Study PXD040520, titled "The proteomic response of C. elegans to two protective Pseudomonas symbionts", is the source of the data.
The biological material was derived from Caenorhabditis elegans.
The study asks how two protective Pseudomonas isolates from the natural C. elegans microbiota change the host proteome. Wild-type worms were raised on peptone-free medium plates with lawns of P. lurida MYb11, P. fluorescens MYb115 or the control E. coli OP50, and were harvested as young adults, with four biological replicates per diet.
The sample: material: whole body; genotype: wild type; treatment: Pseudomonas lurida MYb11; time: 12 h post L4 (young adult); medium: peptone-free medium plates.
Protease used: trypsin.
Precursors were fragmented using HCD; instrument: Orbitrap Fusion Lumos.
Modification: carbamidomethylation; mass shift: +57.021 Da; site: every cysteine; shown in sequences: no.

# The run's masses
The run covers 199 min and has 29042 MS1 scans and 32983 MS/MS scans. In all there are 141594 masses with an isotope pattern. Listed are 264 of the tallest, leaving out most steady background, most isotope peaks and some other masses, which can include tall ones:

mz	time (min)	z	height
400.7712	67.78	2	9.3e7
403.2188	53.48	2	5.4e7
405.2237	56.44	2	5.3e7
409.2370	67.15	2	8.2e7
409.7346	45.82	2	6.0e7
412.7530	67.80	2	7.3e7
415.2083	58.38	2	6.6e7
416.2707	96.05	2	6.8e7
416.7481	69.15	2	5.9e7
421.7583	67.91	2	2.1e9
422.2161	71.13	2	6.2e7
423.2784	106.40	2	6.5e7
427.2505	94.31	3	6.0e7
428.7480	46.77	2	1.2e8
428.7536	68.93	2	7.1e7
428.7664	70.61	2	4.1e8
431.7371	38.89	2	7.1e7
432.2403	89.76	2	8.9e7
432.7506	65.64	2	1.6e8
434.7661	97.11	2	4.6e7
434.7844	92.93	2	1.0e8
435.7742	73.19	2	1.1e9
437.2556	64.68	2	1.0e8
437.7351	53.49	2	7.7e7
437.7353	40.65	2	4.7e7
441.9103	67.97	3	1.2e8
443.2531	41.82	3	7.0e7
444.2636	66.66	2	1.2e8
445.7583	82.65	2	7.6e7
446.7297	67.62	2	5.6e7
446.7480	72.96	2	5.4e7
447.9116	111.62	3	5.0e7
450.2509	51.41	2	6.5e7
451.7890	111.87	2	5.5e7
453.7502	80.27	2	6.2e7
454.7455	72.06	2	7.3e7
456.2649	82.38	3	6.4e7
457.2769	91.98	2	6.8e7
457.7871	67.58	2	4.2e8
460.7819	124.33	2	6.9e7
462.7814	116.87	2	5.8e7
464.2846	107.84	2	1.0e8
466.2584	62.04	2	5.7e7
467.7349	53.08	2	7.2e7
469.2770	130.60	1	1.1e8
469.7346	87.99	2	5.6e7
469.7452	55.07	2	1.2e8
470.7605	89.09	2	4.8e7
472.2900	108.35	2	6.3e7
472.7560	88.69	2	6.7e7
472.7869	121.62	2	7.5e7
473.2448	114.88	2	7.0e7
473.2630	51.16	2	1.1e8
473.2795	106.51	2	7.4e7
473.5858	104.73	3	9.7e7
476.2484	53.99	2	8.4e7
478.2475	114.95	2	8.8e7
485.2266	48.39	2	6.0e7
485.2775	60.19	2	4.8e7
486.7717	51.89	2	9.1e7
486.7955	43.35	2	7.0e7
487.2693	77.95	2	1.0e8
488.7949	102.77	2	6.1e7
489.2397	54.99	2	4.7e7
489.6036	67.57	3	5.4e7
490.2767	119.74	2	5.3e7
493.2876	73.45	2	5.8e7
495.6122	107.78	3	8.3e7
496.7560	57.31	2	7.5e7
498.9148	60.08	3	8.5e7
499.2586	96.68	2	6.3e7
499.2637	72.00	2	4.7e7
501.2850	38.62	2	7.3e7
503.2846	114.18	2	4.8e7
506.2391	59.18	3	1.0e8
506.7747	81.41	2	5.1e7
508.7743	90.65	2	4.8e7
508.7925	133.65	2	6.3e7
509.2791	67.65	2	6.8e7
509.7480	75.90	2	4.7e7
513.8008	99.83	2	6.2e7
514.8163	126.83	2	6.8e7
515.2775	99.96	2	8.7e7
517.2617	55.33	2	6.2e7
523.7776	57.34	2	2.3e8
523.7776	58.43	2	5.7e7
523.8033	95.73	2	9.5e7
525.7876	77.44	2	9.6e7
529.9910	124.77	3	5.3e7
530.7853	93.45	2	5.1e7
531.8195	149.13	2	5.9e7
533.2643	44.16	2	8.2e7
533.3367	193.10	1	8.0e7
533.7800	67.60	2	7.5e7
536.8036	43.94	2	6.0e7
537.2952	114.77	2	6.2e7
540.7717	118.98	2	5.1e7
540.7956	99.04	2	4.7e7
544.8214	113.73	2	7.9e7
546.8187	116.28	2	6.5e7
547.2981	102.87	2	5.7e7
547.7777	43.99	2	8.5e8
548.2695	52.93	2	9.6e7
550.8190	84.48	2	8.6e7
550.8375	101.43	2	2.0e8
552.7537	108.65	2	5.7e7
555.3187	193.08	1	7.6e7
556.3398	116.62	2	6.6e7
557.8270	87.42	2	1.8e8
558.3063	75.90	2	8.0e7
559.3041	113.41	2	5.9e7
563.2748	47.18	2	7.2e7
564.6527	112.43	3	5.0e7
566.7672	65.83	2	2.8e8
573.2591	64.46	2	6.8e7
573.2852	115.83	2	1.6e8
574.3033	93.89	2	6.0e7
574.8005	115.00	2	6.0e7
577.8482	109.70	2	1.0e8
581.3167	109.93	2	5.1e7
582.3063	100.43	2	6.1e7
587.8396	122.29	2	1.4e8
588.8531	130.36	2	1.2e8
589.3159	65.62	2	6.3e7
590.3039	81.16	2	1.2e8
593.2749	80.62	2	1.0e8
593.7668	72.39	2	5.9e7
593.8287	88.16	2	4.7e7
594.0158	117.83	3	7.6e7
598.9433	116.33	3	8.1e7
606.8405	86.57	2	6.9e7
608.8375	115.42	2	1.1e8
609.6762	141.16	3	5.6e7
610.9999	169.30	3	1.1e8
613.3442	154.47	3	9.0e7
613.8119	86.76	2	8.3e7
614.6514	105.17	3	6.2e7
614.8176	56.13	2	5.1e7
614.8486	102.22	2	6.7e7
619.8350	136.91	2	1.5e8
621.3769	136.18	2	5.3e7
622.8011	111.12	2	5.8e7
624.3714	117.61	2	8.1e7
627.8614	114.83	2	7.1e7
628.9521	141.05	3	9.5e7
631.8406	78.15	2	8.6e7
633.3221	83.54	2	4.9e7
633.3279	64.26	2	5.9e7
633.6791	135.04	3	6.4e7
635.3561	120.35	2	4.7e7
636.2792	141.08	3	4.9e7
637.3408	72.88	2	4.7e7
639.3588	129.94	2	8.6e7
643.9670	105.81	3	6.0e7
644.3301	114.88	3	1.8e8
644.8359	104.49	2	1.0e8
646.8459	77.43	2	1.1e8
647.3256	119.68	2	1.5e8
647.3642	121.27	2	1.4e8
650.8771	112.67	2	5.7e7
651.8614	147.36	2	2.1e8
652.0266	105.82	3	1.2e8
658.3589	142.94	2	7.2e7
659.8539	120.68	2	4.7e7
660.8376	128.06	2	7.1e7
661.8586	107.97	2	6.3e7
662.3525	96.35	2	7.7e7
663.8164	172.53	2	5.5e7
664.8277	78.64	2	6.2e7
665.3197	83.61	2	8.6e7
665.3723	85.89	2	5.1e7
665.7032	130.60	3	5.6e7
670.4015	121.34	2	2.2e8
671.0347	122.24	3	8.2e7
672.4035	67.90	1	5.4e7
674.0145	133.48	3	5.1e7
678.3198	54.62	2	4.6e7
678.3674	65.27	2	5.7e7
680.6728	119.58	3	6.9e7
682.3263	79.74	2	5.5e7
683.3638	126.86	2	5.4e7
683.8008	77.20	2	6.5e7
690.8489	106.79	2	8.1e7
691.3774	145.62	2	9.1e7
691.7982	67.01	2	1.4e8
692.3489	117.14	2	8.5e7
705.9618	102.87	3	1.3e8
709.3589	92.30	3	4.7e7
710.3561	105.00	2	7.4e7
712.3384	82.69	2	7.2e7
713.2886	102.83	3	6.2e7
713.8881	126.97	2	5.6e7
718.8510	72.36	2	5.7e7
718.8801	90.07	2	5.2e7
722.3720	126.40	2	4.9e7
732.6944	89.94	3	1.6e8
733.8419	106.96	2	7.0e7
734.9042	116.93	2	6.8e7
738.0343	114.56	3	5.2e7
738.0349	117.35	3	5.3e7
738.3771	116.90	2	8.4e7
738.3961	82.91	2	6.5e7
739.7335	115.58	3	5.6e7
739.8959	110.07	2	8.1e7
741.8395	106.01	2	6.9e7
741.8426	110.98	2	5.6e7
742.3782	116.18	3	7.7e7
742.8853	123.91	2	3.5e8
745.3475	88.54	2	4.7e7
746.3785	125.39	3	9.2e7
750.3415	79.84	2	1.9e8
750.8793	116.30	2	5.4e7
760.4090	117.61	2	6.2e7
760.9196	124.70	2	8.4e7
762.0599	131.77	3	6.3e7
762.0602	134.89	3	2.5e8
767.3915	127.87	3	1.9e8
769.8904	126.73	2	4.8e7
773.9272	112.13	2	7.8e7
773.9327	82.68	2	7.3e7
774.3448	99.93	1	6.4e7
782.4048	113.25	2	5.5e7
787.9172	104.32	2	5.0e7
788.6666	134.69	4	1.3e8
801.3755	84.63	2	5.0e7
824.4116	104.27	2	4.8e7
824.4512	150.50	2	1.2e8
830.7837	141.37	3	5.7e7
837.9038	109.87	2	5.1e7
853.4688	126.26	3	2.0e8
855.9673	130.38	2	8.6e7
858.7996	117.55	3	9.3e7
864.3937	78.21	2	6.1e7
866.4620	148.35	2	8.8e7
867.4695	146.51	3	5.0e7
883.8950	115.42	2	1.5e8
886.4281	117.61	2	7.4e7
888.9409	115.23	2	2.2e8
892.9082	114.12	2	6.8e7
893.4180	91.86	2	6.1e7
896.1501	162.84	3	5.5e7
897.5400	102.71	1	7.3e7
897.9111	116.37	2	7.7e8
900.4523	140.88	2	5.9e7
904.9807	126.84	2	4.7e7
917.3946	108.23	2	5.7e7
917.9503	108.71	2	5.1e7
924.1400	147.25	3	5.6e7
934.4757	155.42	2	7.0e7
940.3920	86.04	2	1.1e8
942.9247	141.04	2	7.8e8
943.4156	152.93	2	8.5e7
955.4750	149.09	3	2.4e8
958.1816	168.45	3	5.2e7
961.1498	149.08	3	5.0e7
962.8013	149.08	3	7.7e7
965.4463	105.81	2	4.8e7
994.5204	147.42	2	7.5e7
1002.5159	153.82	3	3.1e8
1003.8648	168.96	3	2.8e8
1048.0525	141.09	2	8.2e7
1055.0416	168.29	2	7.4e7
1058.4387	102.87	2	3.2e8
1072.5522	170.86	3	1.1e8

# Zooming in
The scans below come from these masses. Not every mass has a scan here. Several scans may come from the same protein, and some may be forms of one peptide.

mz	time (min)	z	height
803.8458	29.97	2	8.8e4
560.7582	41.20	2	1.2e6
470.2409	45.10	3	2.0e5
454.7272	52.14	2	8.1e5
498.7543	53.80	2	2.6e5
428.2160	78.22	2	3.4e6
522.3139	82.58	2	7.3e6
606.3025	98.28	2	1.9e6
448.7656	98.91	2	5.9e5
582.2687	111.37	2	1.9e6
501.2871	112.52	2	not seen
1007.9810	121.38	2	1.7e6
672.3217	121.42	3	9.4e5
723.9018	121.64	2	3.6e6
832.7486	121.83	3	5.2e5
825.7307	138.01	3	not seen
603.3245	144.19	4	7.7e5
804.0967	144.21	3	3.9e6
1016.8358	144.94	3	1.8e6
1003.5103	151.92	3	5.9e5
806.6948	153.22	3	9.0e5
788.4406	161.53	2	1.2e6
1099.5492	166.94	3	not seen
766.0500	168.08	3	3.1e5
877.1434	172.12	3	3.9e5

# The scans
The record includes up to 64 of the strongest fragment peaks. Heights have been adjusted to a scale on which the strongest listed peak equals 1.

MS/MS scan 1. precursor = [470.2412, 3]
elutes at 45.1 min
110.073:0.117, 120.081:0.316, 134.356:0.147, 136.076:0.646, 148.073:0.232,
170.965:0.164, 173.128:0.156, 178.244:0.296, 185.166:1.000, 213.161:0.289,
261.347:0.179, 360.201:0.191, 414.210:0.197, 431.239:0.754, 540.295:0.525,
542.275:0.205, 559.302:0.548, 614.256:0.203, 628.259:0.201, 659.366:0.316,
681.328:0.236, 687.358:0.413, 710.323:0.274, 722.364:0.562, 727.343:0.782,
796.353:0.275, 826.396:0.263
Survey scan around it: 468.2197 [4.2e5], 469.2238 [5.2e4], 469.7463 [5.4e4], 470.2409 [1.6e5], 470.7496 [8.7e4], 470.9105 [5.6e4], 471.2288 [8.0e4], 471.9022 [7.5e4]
Fragment annotation: y3+ (360.201); y4+ (431.239); y5+ (559.302); y6+ (722.364); b5+ (540.295); b6+ (687.358); y4-NH3+ (414.210); y5-NH3+ (542.275); a6+ (659.366); imm. F (120.081); imm. Y (136.076)
Putative IDs:
1) RPTQGFYQANAR (0.90)
From: Similarity (CELE_Y110A7A.15, H2KZ41)

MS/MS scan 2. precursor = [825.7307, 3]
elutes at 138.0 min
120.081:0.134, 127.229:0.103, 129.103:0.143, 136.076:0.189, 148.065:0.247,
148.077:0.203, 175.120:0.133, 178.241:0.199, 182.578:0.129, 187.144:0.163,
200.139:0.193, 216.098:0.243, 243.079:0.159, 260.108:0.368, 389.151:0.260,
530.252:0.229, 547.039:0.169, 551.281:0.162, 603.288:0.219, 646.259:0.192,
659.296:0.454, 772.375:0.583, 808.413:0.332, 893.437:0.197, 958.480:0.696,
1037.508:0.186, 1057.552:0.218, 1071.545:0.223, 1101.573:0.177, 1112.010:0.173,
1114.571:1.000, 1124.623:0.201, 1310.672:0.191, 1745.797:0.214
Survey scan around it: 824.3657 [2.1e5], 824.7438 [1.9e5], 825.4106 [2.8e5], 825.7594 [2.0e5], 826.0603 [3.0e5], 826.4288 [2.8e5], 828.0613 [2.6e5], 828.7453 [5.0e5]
Fragment annotation: y1+ (175.120); y4+ (530.252); y5+ (659.296); y6+ (772.375); y8+ (958.480); y9+ (1057.552); y10+ (1114.571); b2+ (260.108); b3+ (389.151); b5+ (646.259); b2-NH3+ (243.079); imm. F (120.081)
Putative IDs:
1) MQEEQLNFNNLGVSVIEMSHR (0.99)
From: Probable phosphoserine aminotransferase (F26H9.5, P91856)

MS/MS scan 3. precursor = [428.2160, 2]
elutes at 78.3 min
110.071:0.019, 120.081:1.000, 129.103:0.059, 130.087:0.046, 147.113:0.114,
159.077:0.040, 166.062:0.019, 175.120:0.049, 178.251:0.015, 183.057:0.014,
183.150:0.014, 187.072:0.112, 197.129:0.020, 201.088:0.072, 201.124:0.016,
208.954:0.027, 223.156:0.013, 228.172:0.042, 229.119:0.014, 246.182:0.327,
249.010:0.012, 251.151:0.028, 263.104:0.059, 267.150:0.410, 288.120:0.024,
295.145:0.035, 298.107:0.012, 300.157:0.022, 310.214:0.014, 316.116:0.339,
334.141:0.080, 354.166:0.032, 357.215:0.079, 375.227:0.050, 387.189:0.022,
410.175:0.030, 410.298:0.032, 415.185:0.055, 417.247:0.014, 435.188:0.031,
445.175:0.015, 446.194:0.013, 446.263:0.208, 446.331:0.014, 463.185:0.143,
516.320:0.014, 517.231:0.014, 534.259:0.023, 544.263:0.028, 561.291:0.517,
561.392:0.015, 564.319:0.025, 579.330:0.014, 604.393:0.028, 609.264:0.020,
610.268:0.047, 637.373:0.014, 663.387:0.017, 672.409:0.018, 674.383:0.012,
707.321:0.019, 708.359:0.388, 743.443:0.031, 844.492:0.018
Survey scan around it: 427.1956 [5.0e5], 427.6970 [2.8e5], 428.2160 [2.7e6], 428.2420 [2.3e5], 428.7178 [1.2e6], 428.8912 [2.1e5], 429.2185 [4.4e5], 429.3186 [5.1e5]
Fragment annotation: y1+ (147.113); y2+ (246.182); y3+ (375.227); y4+ (446.263); y5+ (561.291); y6+ (708.359); b2+ (295.145); b3+ (410.175); y1-H2O+ (129.103); y1-NH3+ (130.087); y2-H2O+ (228.172); y3-H2O+ (357.215); y5-NH3+ (544.263); a2+ (267.150); internal DA-CO (159.077); internal DA (187.072); internal AE (201.088); internal EV-CO (201.124); internal EV (229.119); internal FD (263.104); internal DAE-H2O (298.107); internal AEV (300.157); internal DAE (316.116); internal FDA (334.141); internal DAEV (415.185); internal FDAE (463.185); imm. F (120.081)
Putative IDs:
1) FFDAEVK (0.99)
From: ATP-dependent RNA helicase glh-1 (glh-1, P34689) (or a close relative)

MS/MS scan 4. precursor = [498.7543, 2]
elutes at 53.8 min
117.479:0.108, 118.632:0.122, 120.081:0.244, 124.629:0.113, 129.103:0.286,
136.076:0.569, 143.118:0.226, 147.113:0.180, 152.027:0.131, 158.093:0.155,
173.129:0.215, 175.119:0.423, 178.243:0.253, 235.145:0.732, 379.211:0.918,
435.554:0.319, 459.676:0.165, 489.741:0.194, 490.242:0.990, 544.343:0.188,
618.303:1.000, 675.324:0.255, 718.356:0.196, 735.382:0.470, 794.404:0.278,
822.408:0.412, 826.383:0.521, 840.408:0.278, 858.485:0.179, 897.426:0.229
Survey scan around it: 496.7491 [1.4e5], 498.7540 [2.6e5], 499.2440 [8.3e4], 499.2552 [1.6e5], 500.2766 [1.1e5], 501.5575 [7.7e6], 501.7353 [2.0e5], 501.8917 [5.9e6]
Fragment annotation: y1+ (175.119); y3+ (379.211); y7+ (840.408); b5+ (618.303); b6+ (675.324); y1-NH3+ (158.093); precursor-NH3++ (490.242); imm. F (120.081)
Putative IDs:
1) RFQADGFR (0.95)
From: Glycogen [starch] synthase (gsy-1, Q9U2D9)

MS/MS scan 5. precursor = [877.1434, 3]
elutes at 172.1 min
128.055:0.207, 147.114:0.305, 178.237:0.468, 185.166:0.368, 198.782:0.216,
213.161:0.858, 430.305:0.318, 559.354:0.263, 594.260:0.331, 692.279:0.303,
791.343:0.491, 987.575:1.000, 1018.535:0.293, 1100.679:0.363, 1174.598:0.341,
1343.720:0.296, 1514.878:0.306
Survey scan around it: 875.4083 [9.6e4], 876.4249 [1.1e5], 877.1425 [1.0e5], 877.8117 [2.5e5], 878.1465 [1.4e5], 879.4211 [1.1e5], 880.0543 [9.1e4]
Fragment annotation: y1+ (147.114); y4+ (430.305); y5+ (559.354); y9+ (987.575); b2+ (213.161); a2+ (185.166); internal PDM[Oxidation]GFQ (692.279)
Putative IDs:
1) VLIPDM[Oxidation]GFQVGIDQIDTVIEGILK (0.90)
From: Uncharacterized protein C03F11.3 (C03F11.3, Q11124)

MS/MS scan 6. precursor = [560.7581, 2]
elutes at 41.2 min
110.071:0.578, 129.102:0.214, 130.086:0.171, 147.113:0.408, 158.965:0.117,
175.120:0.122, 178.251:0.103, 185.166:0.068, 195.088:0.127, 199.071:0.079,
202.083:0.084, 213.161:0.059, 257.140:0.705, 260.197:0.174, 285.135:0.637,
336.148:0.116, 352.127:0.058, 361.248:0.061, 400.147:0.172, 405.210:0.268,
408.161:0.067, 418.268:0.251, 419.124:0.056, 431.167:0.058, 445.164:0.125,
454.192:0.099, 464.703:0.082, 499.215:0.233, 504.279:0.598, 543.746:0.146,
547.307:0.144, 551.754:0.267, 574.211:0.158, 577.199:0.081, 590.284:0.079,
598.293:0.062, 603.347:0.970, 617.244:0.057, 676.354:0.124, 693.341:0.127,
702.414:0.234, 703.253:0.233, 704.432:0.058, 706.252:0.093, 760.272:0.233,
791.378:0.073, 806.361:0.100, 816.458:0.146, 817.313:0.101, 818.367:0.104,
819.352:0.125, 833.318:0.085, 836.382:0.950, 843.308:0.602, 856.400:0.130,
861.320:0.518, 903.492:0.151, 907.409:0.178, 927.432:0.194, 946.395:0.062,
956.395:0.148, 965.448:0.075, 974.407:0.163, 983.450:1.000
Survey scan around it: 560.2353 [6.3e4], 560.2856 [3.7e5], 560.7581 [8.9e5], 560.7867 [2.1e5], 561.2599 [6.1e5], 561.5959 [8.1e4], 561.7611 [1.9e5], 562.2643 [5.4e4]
Fragment annotation: y1+ (147.113); y2+ (260.197); y3+ (361.248); y4+ (418.268); y5+ (547.307); y6+ (676.354); y7+ (836.382); y8+ (983.450); b2+ (285.135); b3+ (445.164); b4+ (574.211); b5+ (703.253); b5++ (352.127); b6+ (760.272); b7+ (861.320); b7++ (431.167); b8+ (974.407); y1-H2O+ (129.102); y1-NH3+ (130.086); y7-H2O+ (818.367); y7-NH3+ (819.352); y8-H2O+ (965.448); b7-H2O+ (843.308); b8-H2O+ (956.395); a2+ (257.140); precursor-H2O++ (551.754); internal CEE (419.124); imm. H (110.071)
Putative IDs:
1) HFCEEGTIK (0.99)
From: ATP-dependent RNA helicase glh-1 (glh-1, P34689) (or a close relative)

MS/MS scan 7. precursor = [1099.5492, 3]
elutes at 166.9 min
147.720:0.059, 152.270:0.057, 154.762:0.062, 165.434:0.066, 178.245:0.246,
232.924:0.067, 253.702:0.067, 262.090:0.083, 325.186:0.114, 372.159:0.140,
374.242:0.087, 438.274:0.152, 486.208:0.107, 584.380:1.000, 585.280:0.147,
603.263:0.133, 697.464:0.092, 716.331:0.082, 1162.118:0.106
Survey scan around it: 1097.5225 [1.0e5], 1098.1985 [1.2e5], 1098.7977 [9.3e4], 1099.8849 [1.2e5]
Fragment annotation: y3+ (374.242); y5+ (584.380); y6+ (697.464); b3-H2O+ (372.159); b4-H2O+ (486.208); b5-H2O+ (585.280); internal PLN (325.186); internal IPLN (438.274)
Putative IDs:
1) ELM[Oxidation]NVPDNFEILFM[Oxidation]QGGGTGQFAAIPLNLK (0.60)
From: Probable phosphoserine aminotransferase (F26H9.5, P91856), if the peptide is right

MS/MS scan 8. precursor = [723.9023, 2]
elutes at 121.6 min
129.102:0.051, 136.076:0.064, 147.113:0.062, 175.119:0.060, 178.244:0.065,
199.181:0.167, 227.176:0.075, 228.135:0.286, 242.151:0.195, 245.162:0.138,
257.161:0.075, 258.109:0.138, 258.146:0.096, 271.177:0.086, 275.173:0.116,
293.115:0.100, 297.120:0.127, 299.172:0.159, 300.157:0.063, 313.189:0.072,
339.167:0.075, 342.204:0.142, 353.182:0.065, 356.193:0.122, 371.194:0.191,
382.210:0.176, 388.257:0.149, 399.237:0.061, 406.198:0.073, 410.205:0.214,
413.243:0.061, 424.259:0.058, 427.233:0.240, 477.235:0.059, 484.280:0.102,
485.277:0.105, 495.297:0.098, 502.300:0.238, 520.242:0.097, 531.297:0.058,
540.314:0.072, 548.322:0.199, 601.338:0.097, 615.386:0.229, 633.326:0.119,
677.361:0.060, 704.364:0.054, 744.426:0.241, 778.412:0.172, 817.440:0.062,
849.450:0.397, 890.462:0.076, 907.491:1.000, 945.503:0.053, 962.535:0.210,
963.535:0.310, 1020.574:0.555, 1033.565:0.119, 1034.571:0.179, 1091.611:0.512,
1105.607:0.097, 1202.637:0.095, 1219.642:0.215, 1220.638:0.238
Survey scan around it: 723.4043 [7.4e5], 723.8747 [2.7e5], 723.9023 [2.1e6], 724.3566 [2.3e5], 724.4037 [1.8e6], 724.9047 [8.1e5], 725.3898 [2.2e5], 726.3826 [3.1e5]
Fragment annotation: y1+ (147.113); y2+ (275.173); y3+ (388.257); y4+ (502.300); y5+ (615.386); y6+ (744.426); y7+ (907.491); y8+ (1020.574); y9+ (1091.611); b3+ (228.135); b4+ (356.193); b5+ (427.233); b6+ (540.314); b9+ (945.503); y1-H2O+ (129.102); y2-H2O+ (257.161); y2-NH3+ (258.146); y4-NH3+ (485.277); y7-NH3+ (890.462); y10-NH3+ (1202.637); y10-H2O++ (601.338); b4-NH3+ (339.167); b5-NH3+ (410.205); a5+ (399.237); internal LQ (242.151); internal YE (293.115); internal GLQ (299.172); internal LQA (313.189); internal IYE (406.198); internal AIYE (477.235); internal YELN (520.242); imm. Y (136.076)
Putative IDs:
1) GGLQAIYELNLQK (0.99)
From: Probable phosphoserine aminotransferase (F26H9.5, P91856)
Apparently also in the isolation window: LLDAAIATEPLYR [z=2] - y1+ (175.119); b2+ (227.176); b3+ (342.204); b4+ (413.243); b5+ (484.280); y4+ (548.322); y5+ (677.361); y6+ (778.412); y7+ (849.450); y8+ (962.535); y9+ (1033.565); y11+ (1219.642)

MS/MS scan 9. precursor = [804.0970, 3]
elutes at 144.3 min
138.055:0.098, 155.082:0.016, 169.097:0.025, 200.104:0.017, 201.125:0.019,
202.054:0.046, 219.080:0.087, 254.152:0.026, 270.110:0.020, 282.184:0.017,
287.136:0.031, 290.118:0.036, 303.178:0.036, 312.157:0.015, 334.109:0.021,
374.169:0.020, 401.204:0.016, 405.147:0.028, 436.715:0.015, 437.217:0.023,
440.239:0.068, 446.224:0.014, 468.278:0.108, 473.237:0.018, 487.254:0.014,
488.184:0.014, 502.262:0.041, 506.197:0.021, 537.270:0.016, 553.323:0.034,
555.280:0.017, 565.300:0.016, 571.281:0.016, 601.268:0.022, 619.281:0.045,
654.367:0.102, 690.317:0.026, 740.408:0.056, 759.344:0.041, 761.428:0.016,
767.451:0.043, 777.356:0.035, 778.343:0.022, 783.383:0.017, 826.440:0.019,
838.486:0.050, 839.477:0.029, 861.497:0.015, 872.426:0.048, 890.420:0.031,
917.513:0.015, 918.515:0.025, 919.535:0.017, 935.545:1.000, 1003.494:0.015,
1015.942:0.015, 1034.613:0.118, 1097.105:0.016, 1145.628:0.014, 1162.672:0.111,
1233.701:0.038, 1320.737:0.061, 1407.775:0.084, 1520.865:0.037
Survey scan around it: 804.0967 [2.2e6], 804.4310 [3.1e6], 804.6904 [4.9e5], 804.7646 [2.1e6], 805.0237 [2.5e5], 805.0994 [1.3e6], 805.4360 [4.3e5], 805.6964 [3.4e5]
Fragment annotation: y3+ (303.178); y4+ (440.239); y5+ (553.323); y6+ (654.367); y7+ (767.451); y8+ (838.486); y9+ (935.545); y9++ (468.278); y10+ (1034.613); y11+ (1162.672); y12+ (1233.701); y13+ (1320.737); y14+ (1407.775); y15+ (1520.865); b2+ (219.080); b3+ (290.118); b4+ (405.147); b5+ (506.197); b6+ (619.281); b7+ (690.317); b8+ (777.356); b9+ (890.420); b10+ (1003.494); y9-NH3+ (918.515); y11-NH3+ (1145.628); b2-CH4SO+ (155.082); b5-H2O+ (488.184); b6-CH4SO+ (555.280); b6-H2O+ (601.268); b8-H2O+ (759.344); b9-H2O+ (872.426); internal PA (169.097); internal AQ (200.104); internal SI (201.125); internal PAI (282.184); internal SAQ (287.136); internal M[Oxidation]AD (334.109); internal SSAQ (374.169); internal ADTL (401.204)
Putative IDs:
1) AM[Oxidation]ADTLASILSSAQVPAITIHGAR (0.99)
From: ATP-dependent RNA helicase glh-1 (glh-1, P34689) (or a close relative)

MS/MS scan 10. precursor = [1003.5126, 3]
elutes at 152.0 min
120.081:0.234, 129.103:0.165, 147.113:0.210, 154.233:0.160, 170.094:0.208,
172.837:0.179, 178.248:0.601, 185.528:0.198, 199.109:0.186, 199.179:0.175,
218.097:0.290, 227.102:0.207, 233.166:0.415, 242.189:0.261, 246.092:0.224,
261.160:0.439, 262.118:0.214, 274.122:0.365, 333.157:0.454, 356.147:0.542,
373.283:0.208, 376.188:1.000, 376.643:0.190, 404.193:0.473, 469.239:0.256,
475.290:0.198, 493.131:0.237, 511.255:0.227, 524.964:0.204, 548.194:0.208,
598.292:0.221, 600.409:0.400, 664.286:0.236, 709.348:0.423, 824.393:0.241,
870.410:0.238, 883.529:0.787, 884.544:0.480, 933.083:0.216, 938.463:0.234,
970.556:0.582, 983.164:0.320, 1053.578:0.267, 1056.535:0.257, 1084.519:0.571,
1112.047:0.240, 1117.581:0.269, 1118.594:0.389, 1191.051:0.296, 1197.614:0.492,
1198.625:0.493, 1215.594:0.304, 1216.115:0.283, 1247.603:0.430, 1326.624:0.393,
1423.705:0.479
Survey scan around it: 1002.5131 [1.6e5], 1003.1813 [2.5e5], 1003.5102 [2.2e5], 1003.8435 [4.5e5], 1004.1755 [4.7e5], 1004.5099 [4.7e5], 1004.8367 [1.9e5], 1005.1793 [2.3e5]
Fragment annotation: y1+ (147.113); y3+ (373.283); y5+ (600.409); y8+ (883.529); y9+ (970.556); y10+ (1117.581); b2+ (261.160); b3+ (376.188); b9+ (1084.519); b10+ (1197.614); b12+ (1423.705); b19++ (1112.047); y1-H2O+ (129.103); y2-H2O+ (242.189); a2+ (233.166); a9+ (1056.535); internal EPE (356.147); internal PADNI (511.255); imm. F (120.081); b10+ 13C (1198.625)
Putative IDs:
1) IFDICLQGHLPEPEELM[Oxidation]SPADNILLK (0.90)
From: Glycogen [starch] synthase (gsy-1, Q9U2D9)

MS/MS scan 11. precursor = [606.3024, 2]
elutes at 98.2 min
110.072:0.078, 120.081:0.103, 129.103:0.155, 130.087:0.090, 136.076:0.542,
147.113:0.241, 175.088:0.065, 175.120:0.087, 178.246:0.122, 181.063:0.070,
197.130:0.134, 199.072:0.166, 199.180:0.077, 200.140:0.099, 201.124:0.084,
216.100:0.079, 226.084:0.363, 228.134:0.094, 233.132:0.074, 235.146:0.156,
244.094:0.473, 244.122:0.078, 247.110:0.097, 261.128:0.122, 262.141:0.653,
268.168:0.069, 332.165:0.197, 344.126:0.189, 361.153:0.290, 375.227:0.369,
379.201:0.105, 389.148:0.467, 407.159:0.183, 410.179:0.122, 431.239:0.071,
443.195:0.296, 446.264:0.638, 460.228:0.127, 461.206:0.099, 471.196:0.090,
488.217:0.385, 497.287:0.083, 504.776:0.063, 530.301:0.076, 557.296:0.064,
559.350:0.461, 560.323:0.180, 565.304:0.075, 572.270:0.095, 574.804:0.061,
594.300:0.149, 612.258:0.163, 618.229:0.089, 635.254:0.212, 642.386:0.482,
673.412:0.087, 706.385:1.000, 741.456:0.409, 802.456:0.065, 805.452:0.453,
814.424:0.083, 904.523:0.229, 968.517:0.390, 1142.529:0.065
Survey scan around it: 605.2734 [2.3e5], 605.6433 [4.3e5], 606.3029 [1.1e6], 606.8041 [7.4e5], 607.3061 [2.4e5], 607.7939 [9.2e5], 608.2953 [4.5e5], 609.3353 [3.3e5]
Fragment annotation: y1+ (147.113); y2+ (262.141); y3+ (375.227); y4+ (446.264); y5+ (559.350); y6+ (706.385); y7+ (805.452); y8+ (968.517); b2+ (244.094); b3+ (407.159); y1-H2O+ (129.103); y1-NH3+ (130.087); y6-CH4SO+ (642.386); y7-CH4SO+ (741.456); y8-CH4SO+ (904.523); b2-H2O+ (226.084); b3-H2O+ (389.148); b4-H2O+ (488.217); b5-H2O+ (635.254); a2+ (216.100); internal M[Oxidation]I-CO (233.132); internal VM[Oxidation] (247.110); internal M[Oxidation]I (261.128); internal M[Oxidation]IA (332.165); internal YVM[Oxidation] (410.179); imm. Y (136.076)
Putative IDs:
1) ENYVM[Oxidation]IAIDK (0.99)
From: ATP-dependent RNA helicase glh-1 (glh-1, P34689)

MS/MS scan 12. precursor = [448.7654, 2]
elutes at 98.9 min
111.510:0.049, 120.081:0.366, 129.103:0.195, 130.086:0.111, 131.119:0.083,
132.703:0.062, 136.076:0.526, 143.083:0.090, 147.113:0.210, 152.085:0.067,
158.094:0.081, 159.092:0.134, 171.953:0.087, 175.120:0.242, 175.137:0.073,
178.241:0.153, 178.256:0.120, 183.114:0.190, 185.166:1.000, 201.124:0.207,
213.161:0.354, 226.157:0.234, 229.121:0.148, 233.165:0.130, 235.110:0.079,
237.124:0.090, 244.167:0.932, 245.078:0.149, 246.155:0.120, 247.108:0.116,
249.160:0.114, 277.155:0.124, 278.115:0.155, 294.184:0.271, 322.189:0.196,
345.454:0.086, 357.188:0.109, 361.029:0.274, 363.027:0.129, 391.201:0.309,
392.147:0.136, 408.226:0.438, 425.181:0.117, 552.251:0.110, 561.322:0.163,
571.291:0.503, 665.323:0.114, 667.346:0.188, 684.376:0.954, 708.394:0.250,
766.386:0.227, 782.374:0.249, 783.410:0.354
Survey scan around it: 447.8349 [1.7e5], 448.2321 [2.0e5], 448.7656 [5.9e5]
Fragment annotation: y1+ (147.113); y2+ (294.184); y3+ (408.226); y4+ (571.291); y5+ (684.376); b2+ (213.161); y1-H2O+ (129.103); y1-NH3+ (130.086); y2-NH3+ (277.155); y3-NH3+ (391.201); y5-NH3+ (667.346); a2+ (185.166); internal YN (278.115); internal YNF (425.181); imm. F (120.081); imm. Y (136.076)
Putative IDs:
1) IVIYNFK (0.99)
From: Similarity (CELE_Y110A7A.15, H2KZ41)

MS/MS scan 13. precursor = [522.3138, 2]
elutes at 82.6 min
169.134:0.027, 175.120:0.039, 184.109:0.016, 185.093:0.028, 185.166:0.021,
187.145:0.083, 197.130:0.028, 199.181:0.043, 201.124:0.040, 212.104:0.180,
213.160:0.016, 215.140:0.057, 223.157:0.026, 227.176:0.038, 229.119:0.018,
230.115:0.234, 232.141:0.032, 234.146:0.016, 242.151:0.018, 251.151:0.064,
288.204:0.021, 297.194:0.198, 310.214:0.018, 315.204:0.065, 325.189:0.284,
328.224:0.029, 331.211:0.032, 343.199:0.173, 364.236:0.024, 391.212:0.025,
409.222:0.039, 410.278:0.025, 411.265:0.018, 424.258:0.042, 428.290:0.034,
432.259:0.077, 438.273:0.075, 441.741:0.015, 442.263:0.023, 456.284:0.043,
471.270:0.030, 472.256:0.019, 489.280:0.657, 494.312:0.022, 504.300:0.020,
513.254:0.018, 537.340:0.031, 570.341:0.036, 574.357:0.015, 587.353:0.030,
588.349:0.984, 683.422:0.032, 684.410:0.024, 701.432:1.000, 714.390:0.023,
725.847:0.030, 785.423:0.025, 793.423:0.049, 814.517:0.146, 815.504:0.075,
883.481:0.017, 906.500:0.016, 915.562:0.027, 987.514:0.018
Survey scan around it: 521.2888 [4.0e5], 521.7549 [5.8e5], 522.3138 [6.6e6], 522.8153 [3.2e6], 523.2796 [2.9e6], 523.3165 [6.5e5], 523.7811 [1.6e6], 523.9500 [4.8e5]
Fragment annotation: y1+ (175.120); y2+ (232.141); y3+ (331.211); y4+ (432.259); y5+ (489.280); y6+ (588.349); y7+ (701.432); y8+ (814.517); y9+ (915.562); b3+ (230.115); b4+ (343.199); b5+ (456.284); y5-H2O+ (471.270); y5-NH3+ (472.256); y6-H2O+ (570.341); y7-H2O+ (683.422); y7-NH3+ (684.410); b3-H2O+ (212.104); b4-H2O+ (325.189); b5-H2O+ (438.273); b6-H2O+ (537.340); a4+ (315.204); a5+ (428.290); internal IV-CO (185.166); internal TI-CO (187.145); internal TI-H2O (197.130); internal II-CO (199.181); internal TV (201.124); internal IV (213.160); internal TI (215.140); internal II (227.176); internal TII-H2O (310.214); internal TII (328.224)
Putative IDs:
1) GATIIVGTVGR (0.99)
From: ATP-dependent RNA helicase glh-1 (glh-1, P34689) (or a close relative)

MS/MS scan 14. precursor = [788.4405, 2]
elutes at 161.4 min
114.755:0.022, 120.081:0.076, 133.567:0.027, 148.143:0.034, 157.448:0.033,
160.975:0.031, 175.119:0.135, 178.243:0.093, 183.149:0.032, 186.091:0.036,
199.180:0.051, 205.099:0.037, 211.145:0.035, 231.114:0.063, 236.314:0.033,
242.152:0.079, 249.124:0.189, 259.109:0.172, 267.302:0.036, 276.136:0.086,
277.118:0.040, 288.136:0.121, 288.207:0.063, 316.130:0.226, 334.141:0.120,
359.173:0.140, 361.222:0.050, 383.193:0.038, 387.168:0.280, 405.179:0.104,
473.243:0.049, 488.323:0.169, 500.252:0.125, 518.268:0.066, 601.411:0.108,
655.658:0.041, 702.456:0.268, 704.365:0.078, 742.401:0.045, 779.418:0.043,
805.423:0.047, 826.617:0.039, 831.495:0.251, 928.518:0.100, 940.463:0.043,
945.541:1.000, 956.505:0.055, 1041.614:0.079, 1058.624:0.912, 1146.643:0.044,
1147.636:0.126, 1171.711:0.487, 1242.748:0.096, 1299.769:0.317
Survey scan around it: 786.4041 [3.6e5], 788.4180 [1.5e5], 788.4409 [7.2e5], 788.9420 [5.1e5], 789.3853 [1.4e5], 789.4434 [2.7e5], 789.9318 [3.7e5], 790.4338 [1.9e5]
Fragment annotation: y1+ (175.119); y2+ (288.207); y4+ (488.323); y5+ (601.411); y6+ (702.456); y7+ (831.495); y8+ (945.541); y9+ (1058.624); y10+ (1171.711); y11+ (1242.748); y12+ (1299.769); b2+ (277.118); b3+ (334.141); b4+ (405.179); b5+ (518.268); y8-NH3+ (928.518); y9-NH3+ (1041.614); b2-H2O+ (259.109); b3-H2O+ (316.130); b4-H2O+ (387.168); b5-H2O+ (500.252); a2+ (249.124); internal FG (205.099); internal GAL (242.152); internal FGA (276.136); imm. F (120.081)
Putative IDs:
1) EFGALLNETISLIR (0.99)
From: Probable phosphoserine aminotransferase (F26H9.5, P91856)

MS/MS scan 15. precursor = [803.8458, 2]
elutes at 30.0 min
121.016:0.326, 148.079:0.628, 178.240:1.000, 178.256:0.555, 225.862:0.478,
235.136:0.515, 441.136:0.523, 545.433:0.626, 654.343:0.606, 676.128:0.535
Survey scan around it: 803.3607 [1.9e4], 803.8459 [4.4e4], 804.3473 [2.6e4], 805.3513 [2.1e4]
Fragment annotation: y6+ (654.343)
Putative IDs:
1) VCYNCQQPGHTSR (0.60)
From: ATP-dependent RNA helicase glh-1 (glh-1, P34689), if the peptide is right

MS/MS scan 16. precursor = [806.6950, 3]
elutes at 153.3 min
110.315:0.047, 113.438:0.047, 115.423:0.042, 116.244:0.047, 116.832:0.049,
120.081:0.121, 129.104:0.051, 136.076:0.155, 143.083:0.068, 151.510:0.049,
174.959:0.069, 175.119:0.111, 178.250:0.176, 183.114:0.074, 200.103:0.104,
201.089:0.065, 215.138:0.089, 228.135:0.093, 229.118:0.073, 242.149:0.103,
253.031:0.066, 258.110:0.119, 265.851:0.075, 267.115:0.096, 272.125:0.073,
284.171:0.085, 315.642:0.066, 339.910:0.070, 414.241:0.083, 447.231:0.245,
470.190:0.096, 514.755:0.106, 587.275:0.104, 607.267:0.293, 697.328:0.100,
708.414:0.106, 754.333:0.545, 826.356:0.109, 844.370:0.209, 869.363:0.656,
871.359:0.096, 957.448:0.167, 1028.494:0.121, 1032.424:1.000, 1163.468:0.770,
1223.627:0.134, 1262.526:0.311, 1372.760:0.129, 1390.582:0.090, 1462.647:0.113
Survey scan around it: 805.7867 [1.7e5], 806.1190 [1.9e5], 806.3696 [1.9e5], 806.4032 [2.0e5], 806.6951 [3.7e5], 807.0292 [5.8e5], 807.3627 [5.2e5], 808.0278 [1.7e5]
Fragment annotation: y1+ (175.119); y4+ (447.231); y5+ (607.267); y6+ (754.333); y7+ (869.363); y8+ (1032.424); y9+ (1163.468); y10+ (1262.526); y11+ (1390.582); b2+ (143.083); b3+ (272.125); b6+ (587.275); b8+ (844.370); b9+ (957.448); b10+ (1028.494); b5-H2O+ (470.190); b7-H2O+ (697.328); b8-H2O+ (826.356); internal AQ (200.103); internal AE (201.089); internal VQ (228.135); internal QE (258.110); imm. F (120.081); imm. Y (136.076)
Putative IDs:
1) AAEESVQELAQVMYDFCGQSR (0.99)
From: Glycogen [starch] synthase (gsy-1, Q9U2D9)

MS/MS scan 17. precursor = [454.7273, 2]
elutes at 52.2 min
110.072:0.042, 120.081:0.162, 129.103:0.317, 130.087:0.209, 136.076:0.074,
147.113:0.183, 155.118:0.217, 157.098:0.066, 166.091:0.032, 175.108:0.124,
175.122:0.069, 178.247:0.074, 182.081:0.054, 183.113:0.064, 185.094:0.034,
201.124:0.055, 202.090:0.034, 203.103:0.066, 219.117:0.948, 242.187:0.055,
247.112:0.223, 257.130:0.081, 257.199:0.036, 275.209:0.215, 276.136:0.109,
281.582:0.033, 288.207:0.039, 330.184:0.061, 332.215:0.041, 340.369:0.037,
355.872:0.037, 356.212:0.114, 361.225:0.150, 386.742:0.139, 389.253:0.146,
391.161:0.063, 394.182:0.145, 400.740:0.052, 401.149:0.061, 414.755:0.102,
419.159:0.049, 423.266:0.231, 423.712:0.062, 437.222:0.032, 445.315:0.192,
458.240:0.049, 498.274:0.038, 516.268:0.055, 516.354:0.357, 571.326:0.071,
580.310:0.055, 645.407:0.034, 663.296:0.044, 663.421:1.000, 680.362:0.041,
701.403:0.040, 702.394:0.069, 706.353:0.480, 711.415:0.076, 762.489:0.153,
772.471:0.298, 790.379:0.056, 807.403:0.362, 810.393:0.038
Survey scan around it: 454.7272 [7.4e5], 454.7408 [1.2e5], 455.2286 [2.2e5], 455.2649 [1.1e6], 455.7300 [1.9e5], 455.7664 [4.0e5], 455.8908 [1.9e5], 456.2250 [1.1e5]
Fragment annotation: none made
Putative IDs: no peptide assigned
Seems to contain ions of: M[Oxidation]VFAGLKK [z=2] - y1+ (147.113); b2+ (247.112); y2+ (275.209); b3+ (394.182); y4+ (445.315); y5+ (516.354); y6+ (663.421); y7+ (762.489)

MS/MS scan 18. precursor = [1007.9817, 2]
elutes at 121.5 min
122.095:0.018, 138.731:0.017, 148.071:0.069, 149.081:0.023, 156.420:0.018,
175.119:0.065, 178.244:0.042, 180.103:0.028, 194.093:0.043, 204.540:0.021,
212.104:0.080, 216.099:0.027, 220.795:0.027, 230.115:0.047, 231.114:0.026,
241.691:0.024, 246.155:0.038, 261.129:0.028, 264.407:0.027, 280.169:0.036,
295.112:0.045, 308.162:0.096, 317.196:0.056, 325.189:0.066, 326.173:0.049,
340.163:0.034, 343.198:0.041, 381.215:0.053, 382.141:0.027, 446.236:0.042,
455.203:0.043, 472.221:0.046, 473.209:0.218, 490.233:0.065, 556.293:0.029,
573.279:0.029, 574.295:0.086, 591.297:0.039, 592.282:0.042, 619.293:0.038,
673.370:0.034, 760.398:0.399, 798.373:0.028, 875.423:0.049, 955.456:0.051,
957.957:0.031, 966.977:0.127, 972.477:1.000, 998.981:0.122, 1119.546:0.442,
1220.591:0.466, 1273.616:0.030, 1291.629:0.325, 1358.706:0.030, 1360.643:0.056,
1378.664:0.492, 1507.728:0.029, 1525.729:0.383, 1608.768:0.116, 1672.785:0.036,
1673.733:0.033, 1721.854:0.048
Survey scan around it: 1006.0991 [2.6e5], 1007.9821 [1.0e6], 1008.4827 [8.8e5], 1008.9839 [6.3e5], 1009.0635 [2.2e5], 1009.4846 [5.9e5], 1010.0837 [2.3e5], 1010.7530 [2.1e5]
Fragment annotation: y1+ (175.119); y2+ (246.155); y3+ (317.196); y4+ (446.236); y5+ (574.295); y6+ (673.370); y7+ (760.398); y8+ (875.423); y9+ (972.477); y10+ (1119.546); y11+ (1220.591); y12+ (1291.629); y13+ (1378.664); y14+ (1525.729); b2+ (230.115); b3+ (343.198); b4+ (490.233); y9-NH3+ (955.456); y12-H2O+ (1273.616); y13-H2O+ (1360.643); y14-H2O+ (1507.728); y15-CH4SO+ (1608.768); y16-CH4SO+ (1721.854); b2-H2O+ (212.104); b3-H2O+ (325.189); b3-NH3+ (326.173); b4-H2O+ (472.221); b4-NH3+ (473.209); b5-H2O+ (619.293); precursor-H2O++ (998.981); internal LM[Oxidation] (261.129); internal M[Oxidation]F (295.112); internal M[Oxidation]FS (382.141)
Putative IDs:
1) QTLM[Oxidation]FSATFPDSVQEAAR (0.99)
From: ATP-dependent RNA helicase glh-1 (glh-1, P34689) (or a close relative)

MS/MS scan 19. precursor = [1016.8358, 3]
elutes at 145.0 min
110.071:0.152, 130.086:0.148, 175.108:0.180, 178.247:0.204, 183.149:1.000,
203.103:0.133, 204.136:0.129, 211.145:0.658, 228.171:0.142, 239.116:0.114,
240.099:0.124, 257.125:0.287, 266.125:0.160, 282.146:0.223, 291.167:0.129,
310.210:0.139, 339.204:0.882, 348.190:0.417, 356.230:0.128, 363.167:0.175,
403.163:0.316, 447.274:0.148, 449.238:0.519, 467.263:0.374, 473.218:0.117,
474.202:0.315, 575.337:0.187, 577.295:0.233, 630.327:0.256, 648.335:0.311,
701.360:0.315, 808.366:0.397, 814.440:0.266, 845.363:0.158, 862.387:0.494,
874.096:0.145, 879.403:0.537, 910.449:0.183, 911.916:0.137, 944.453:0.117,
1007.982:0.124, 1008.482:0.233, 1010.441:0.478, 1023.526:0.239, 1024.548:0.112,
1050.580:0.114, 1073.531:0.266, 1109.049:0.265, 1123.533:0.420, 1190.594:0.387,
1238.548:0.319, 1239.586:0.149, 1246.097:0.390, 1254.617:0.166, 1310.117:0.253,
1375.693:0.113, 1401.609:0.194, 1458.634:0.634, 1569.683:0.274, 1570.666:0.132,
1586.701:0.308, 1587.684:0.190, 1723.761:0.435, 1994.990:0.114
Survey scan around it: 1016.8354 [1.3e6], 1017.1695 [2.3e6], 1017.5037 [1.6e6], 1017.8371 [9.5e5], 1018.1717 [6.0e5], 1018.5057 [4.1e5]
Fragment annotation: y2+ (204.136); y3+ (291.167); y4+ (348.190); y5+ (449.238); y6+ (577.295); y7+ (648.335); y8+ (808.366); y9+ (879.403); y10+ (1010.441); y11+ (1123.533); y12+ (1238.548); y13+ (1401.609); y14+ (1458.634); y15+ (1586.701); y16+ (1723.761); y16++ (862.387); y17++ (911.916); y20++ (1073.531); y21++ (1109.049); y22++ (1190.594); y23++ (1254.617); b2+ (203.103); y1-NH3+ (130.086); y7-H2O+ (630.327); y15-NH3+ (1569.683); y19-H2O++ (1007.982); y19-NH3++ (1008.482); y23-NH3++ (1246.097); y24-NH3++ (1310.117); b3-H2O+ (282.146); a2+ (175.108); internal PI-CO (183.149); internal PI (211.145); internal QQ (257.125); internal HQ (266.125); internal PIQ (339.204); internal QYA (363.167); internal PLVH (447.274); internal PIQQ (467.263); internal PLVHQ (575.337); internal PIQQYA (701.360); imm. H (110.071)
Putative IDs:
1) TTPIQQYALPLVHQGYDIMACAQTGSGK (0.99)
From: ATP-dependent RNA helicase glh-1 (glh-1, P34689)

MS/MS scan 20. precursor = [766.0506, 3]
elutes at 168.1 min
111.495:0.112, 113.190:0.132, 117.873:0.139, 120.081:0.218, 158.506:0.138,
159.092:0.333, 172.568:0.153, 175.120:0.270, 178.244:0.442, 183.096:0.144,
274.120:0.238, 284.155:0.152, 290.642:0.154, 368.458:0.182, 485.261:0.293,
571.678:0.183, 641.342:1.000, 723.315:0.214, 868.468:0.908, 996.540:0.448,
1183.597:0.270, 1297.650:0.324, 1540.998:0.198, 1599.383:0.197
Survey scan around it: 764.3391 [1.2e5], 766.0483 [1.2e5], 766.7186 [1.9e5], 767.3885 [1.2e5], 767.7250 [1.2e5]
Fragment annotation: y1+ (175.120); y5+ (641.342); y7+ (868.468); y8+ (996.540); y10+ (1297.650); y4-NH3++ (284.155); imm. F (120.081); imm. W (159.092)
Putative IDs:
1) NSNEGLSALLDWQNLGVFYR (0.90)
From: Glycogen [starch] synthase (gsy-1, Q9U2D9)

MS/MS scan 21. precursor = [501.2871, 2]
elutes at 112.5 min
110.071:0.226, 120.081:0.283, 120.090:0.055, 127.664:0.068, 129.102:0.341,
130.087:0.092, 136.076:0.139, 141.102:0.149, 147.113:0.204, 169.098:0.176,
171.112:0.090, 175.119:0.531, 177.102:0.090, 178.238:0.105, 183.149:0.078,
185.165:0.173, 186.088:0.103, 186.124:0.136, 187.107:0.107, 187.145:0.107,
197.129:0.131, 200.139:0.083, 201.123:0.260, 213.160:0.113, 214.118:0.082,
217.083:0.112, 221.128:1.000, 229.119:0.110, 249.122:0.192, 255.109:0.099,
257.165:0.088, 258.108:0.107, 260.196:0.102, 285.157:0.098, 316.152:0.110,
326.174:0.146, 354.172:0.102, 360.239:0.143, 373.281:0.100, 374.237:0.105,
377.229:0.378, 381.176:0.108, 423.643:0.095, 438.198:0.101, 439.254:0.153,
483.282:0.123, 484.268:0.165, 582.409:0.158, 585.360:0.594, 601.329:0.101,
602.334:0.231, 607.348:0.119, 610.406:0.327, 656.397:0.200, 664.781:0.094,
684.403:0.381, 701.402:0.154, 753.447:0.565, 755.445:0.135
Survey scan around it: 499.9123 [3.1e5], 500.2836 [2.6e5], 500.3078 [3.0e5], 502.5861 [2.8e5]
Fragment annotation: y1+ (147.113); y2+ (260.196); y3+ (373.281); y5+ (585.360); y6+ (656.397); y7+ (753.447); y7++ (377.229); b2+ (249.122); y1-H2O+ (129.102); y1-NH3+ (130.087); a2+ (221.128); internal PDL (326.174); internal PAPD (381.176); internal PDLL (439.254); internal PAPDLL (607.348); imm. F (120.081)
Putative IDs:
1) TFPAPDLLK (0.99)
From: Similarity (CELE_Y110A7A.15, H2KZ41)

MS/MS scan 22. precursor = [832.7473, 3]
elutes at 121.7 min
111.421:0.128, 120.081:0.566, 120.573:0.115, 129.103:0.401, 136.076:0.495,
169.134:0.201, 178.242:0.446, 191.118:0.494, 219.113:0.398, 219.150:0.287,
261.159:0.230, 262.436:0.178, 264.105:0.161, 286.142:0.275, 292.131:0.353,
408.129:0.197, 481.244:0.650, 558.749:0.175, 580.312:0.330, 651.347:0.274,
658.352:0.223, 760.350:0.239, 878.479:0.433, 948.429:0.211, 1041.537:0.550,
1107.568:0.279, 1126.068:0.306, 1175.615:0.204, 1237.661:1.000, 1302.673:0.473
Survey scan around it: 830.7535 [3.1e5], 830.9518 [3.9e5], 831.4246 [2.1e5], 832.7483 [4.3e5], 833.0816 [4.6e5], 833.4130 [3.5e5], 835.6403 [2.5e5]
Fragment annotation: y2+ (261.159); y4+ (481.244); y5+ (580.312); y6+ (651.347); y9+ (878.479); y10+ (1041.537); y12+ (1237.661); b2+ (219.113); y1-H2O+ (129.103); a2+ (191.118); internal YQ (292.131); internal M[Oxidation]ME (408.129); imm. F (120.081); imm. Y (136.076)
Putative IDs:
1) FAYQTM[Oxidation]MEIKPVYGGLAVGYNK (0.50)
2) FAYQTMM[Oxidation]EIKPVYGGLAVGYNK (0.35)
The doubt is over which residue is modified.
From: ATP-dependent RNA helicase glh-1 (glh-1, P34689)

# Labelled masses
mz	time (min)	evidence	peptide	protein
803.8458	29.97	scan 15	VCYNCQQPGHTSR (uncertain)	glh-1, if the peptide is right
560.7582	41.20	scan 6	HFCEEGTIK	glh-1 (or a close relative)
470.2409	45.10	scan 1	RPTQGFYQANAR	Similarity (H2KZ41)
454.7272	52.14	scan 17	not assigned	-
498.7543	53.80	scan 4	RFQADGFR	gsy-1
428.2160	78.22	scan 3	FFDAEVK	glh-1 (or a close relative)
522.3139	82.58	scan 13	GATIIVGTVGR	glh-1 (or a close relative)
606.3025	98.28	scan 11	ENYVM[Oxidation]IAIDK	glh-1
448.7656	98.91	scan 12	IVIYNFK	Similarity (H2KZ41)
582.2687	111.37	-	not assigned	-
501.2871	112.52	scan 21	TFPAPDLLK	Similarity (H2KZ41)
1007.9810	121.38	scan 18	QTLM[Oxidation]FSATFPDSVQEAAR	glh-1 (or a close relative)
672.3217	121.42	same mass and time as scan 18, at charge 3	QTLM[Oxidation]FSATFPDSVQEAAR	glh-1 (or a close relative)
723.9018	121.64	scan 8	GGLQAIYELNLQK	F26H9.5
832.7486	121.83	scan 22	FAYQTM[Oxidation]MEIKPVYGGLAVGYNK (site uncertain)	glh-1
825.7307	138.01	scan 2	MQEEQLNFNNLGVSVIEMSHR	F26H9.5
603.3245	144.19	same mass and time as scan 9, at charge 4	AM[Oxidation]ADTLASILSSAQVPAITIHGAR	glh-1 (or a close relative)
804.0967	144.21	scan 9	AM[Oxidation]ADTLASILSSAQVPAITIHGAR	glh-1 (or a close relative)
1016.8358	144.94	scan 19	TTPIQQYALPLVHQGYDIMACAQTGSGK	glh-1
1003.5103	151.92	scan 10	IFDICLQGHLPEPEELM[Oxidation]SPADNILLK	gsy-1
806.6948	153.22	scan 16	AAEESVQELAQVMYDFCGQSR	gsy-1
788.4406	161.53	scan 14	EFGALLNETISLIR	F26H9.5
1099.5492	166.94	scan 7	ELM[Oxidation]NVPDNFEILFM[Oxidation]QGGGTGQFAAIPLNLK (uncertain)	F26H9.5, if the peptide is right
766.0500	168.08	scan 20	NSNEGLSALLDWQNLGVFYR	gsy-1
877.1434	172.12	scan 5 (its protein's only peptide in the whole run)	VLIPDM[Oxidation]GFQVGIDQIDTVIEGILK	C03F11.3 (rests on one peptide)

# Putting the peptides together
- Scans 1, 12 and 21: 3 peptides of Similarity (CELE_Y110A7A.15, H2KZ41). These scans cover residues 158-166, 241-247 and 461-472 of its 481 residues.
- Scans 2, 8 and 14: 3 peptides of Probable phosphoserine aminotransferase (F26H9.5, P91856). These scans cover residues 25-45, 48-61 and 261-273 of its 370 residues. Scan 7 may belong here too.
- Scans 3, 6, 9, 11, 13, 18, 19 and 22: 8 peptides of ATP-dependent RNA helicase glh-1 (glh-1, P34689). These scans cover residues 321-327, 364-391, 441-462, 468-478, 481-489, 530-547, 552-561 and 617-640 of its 763 residues. 5 of the peptides could also come from a close relative. Scan 15 may belong here too.
- Scans 4, 10, 16 and 20: 4 peptides of Glycogen [starch] synthase (gsy-1, Q9U2D9). These scans cover residues 110-117, 426-451, 580-600 and 608-627 of its 672 residues.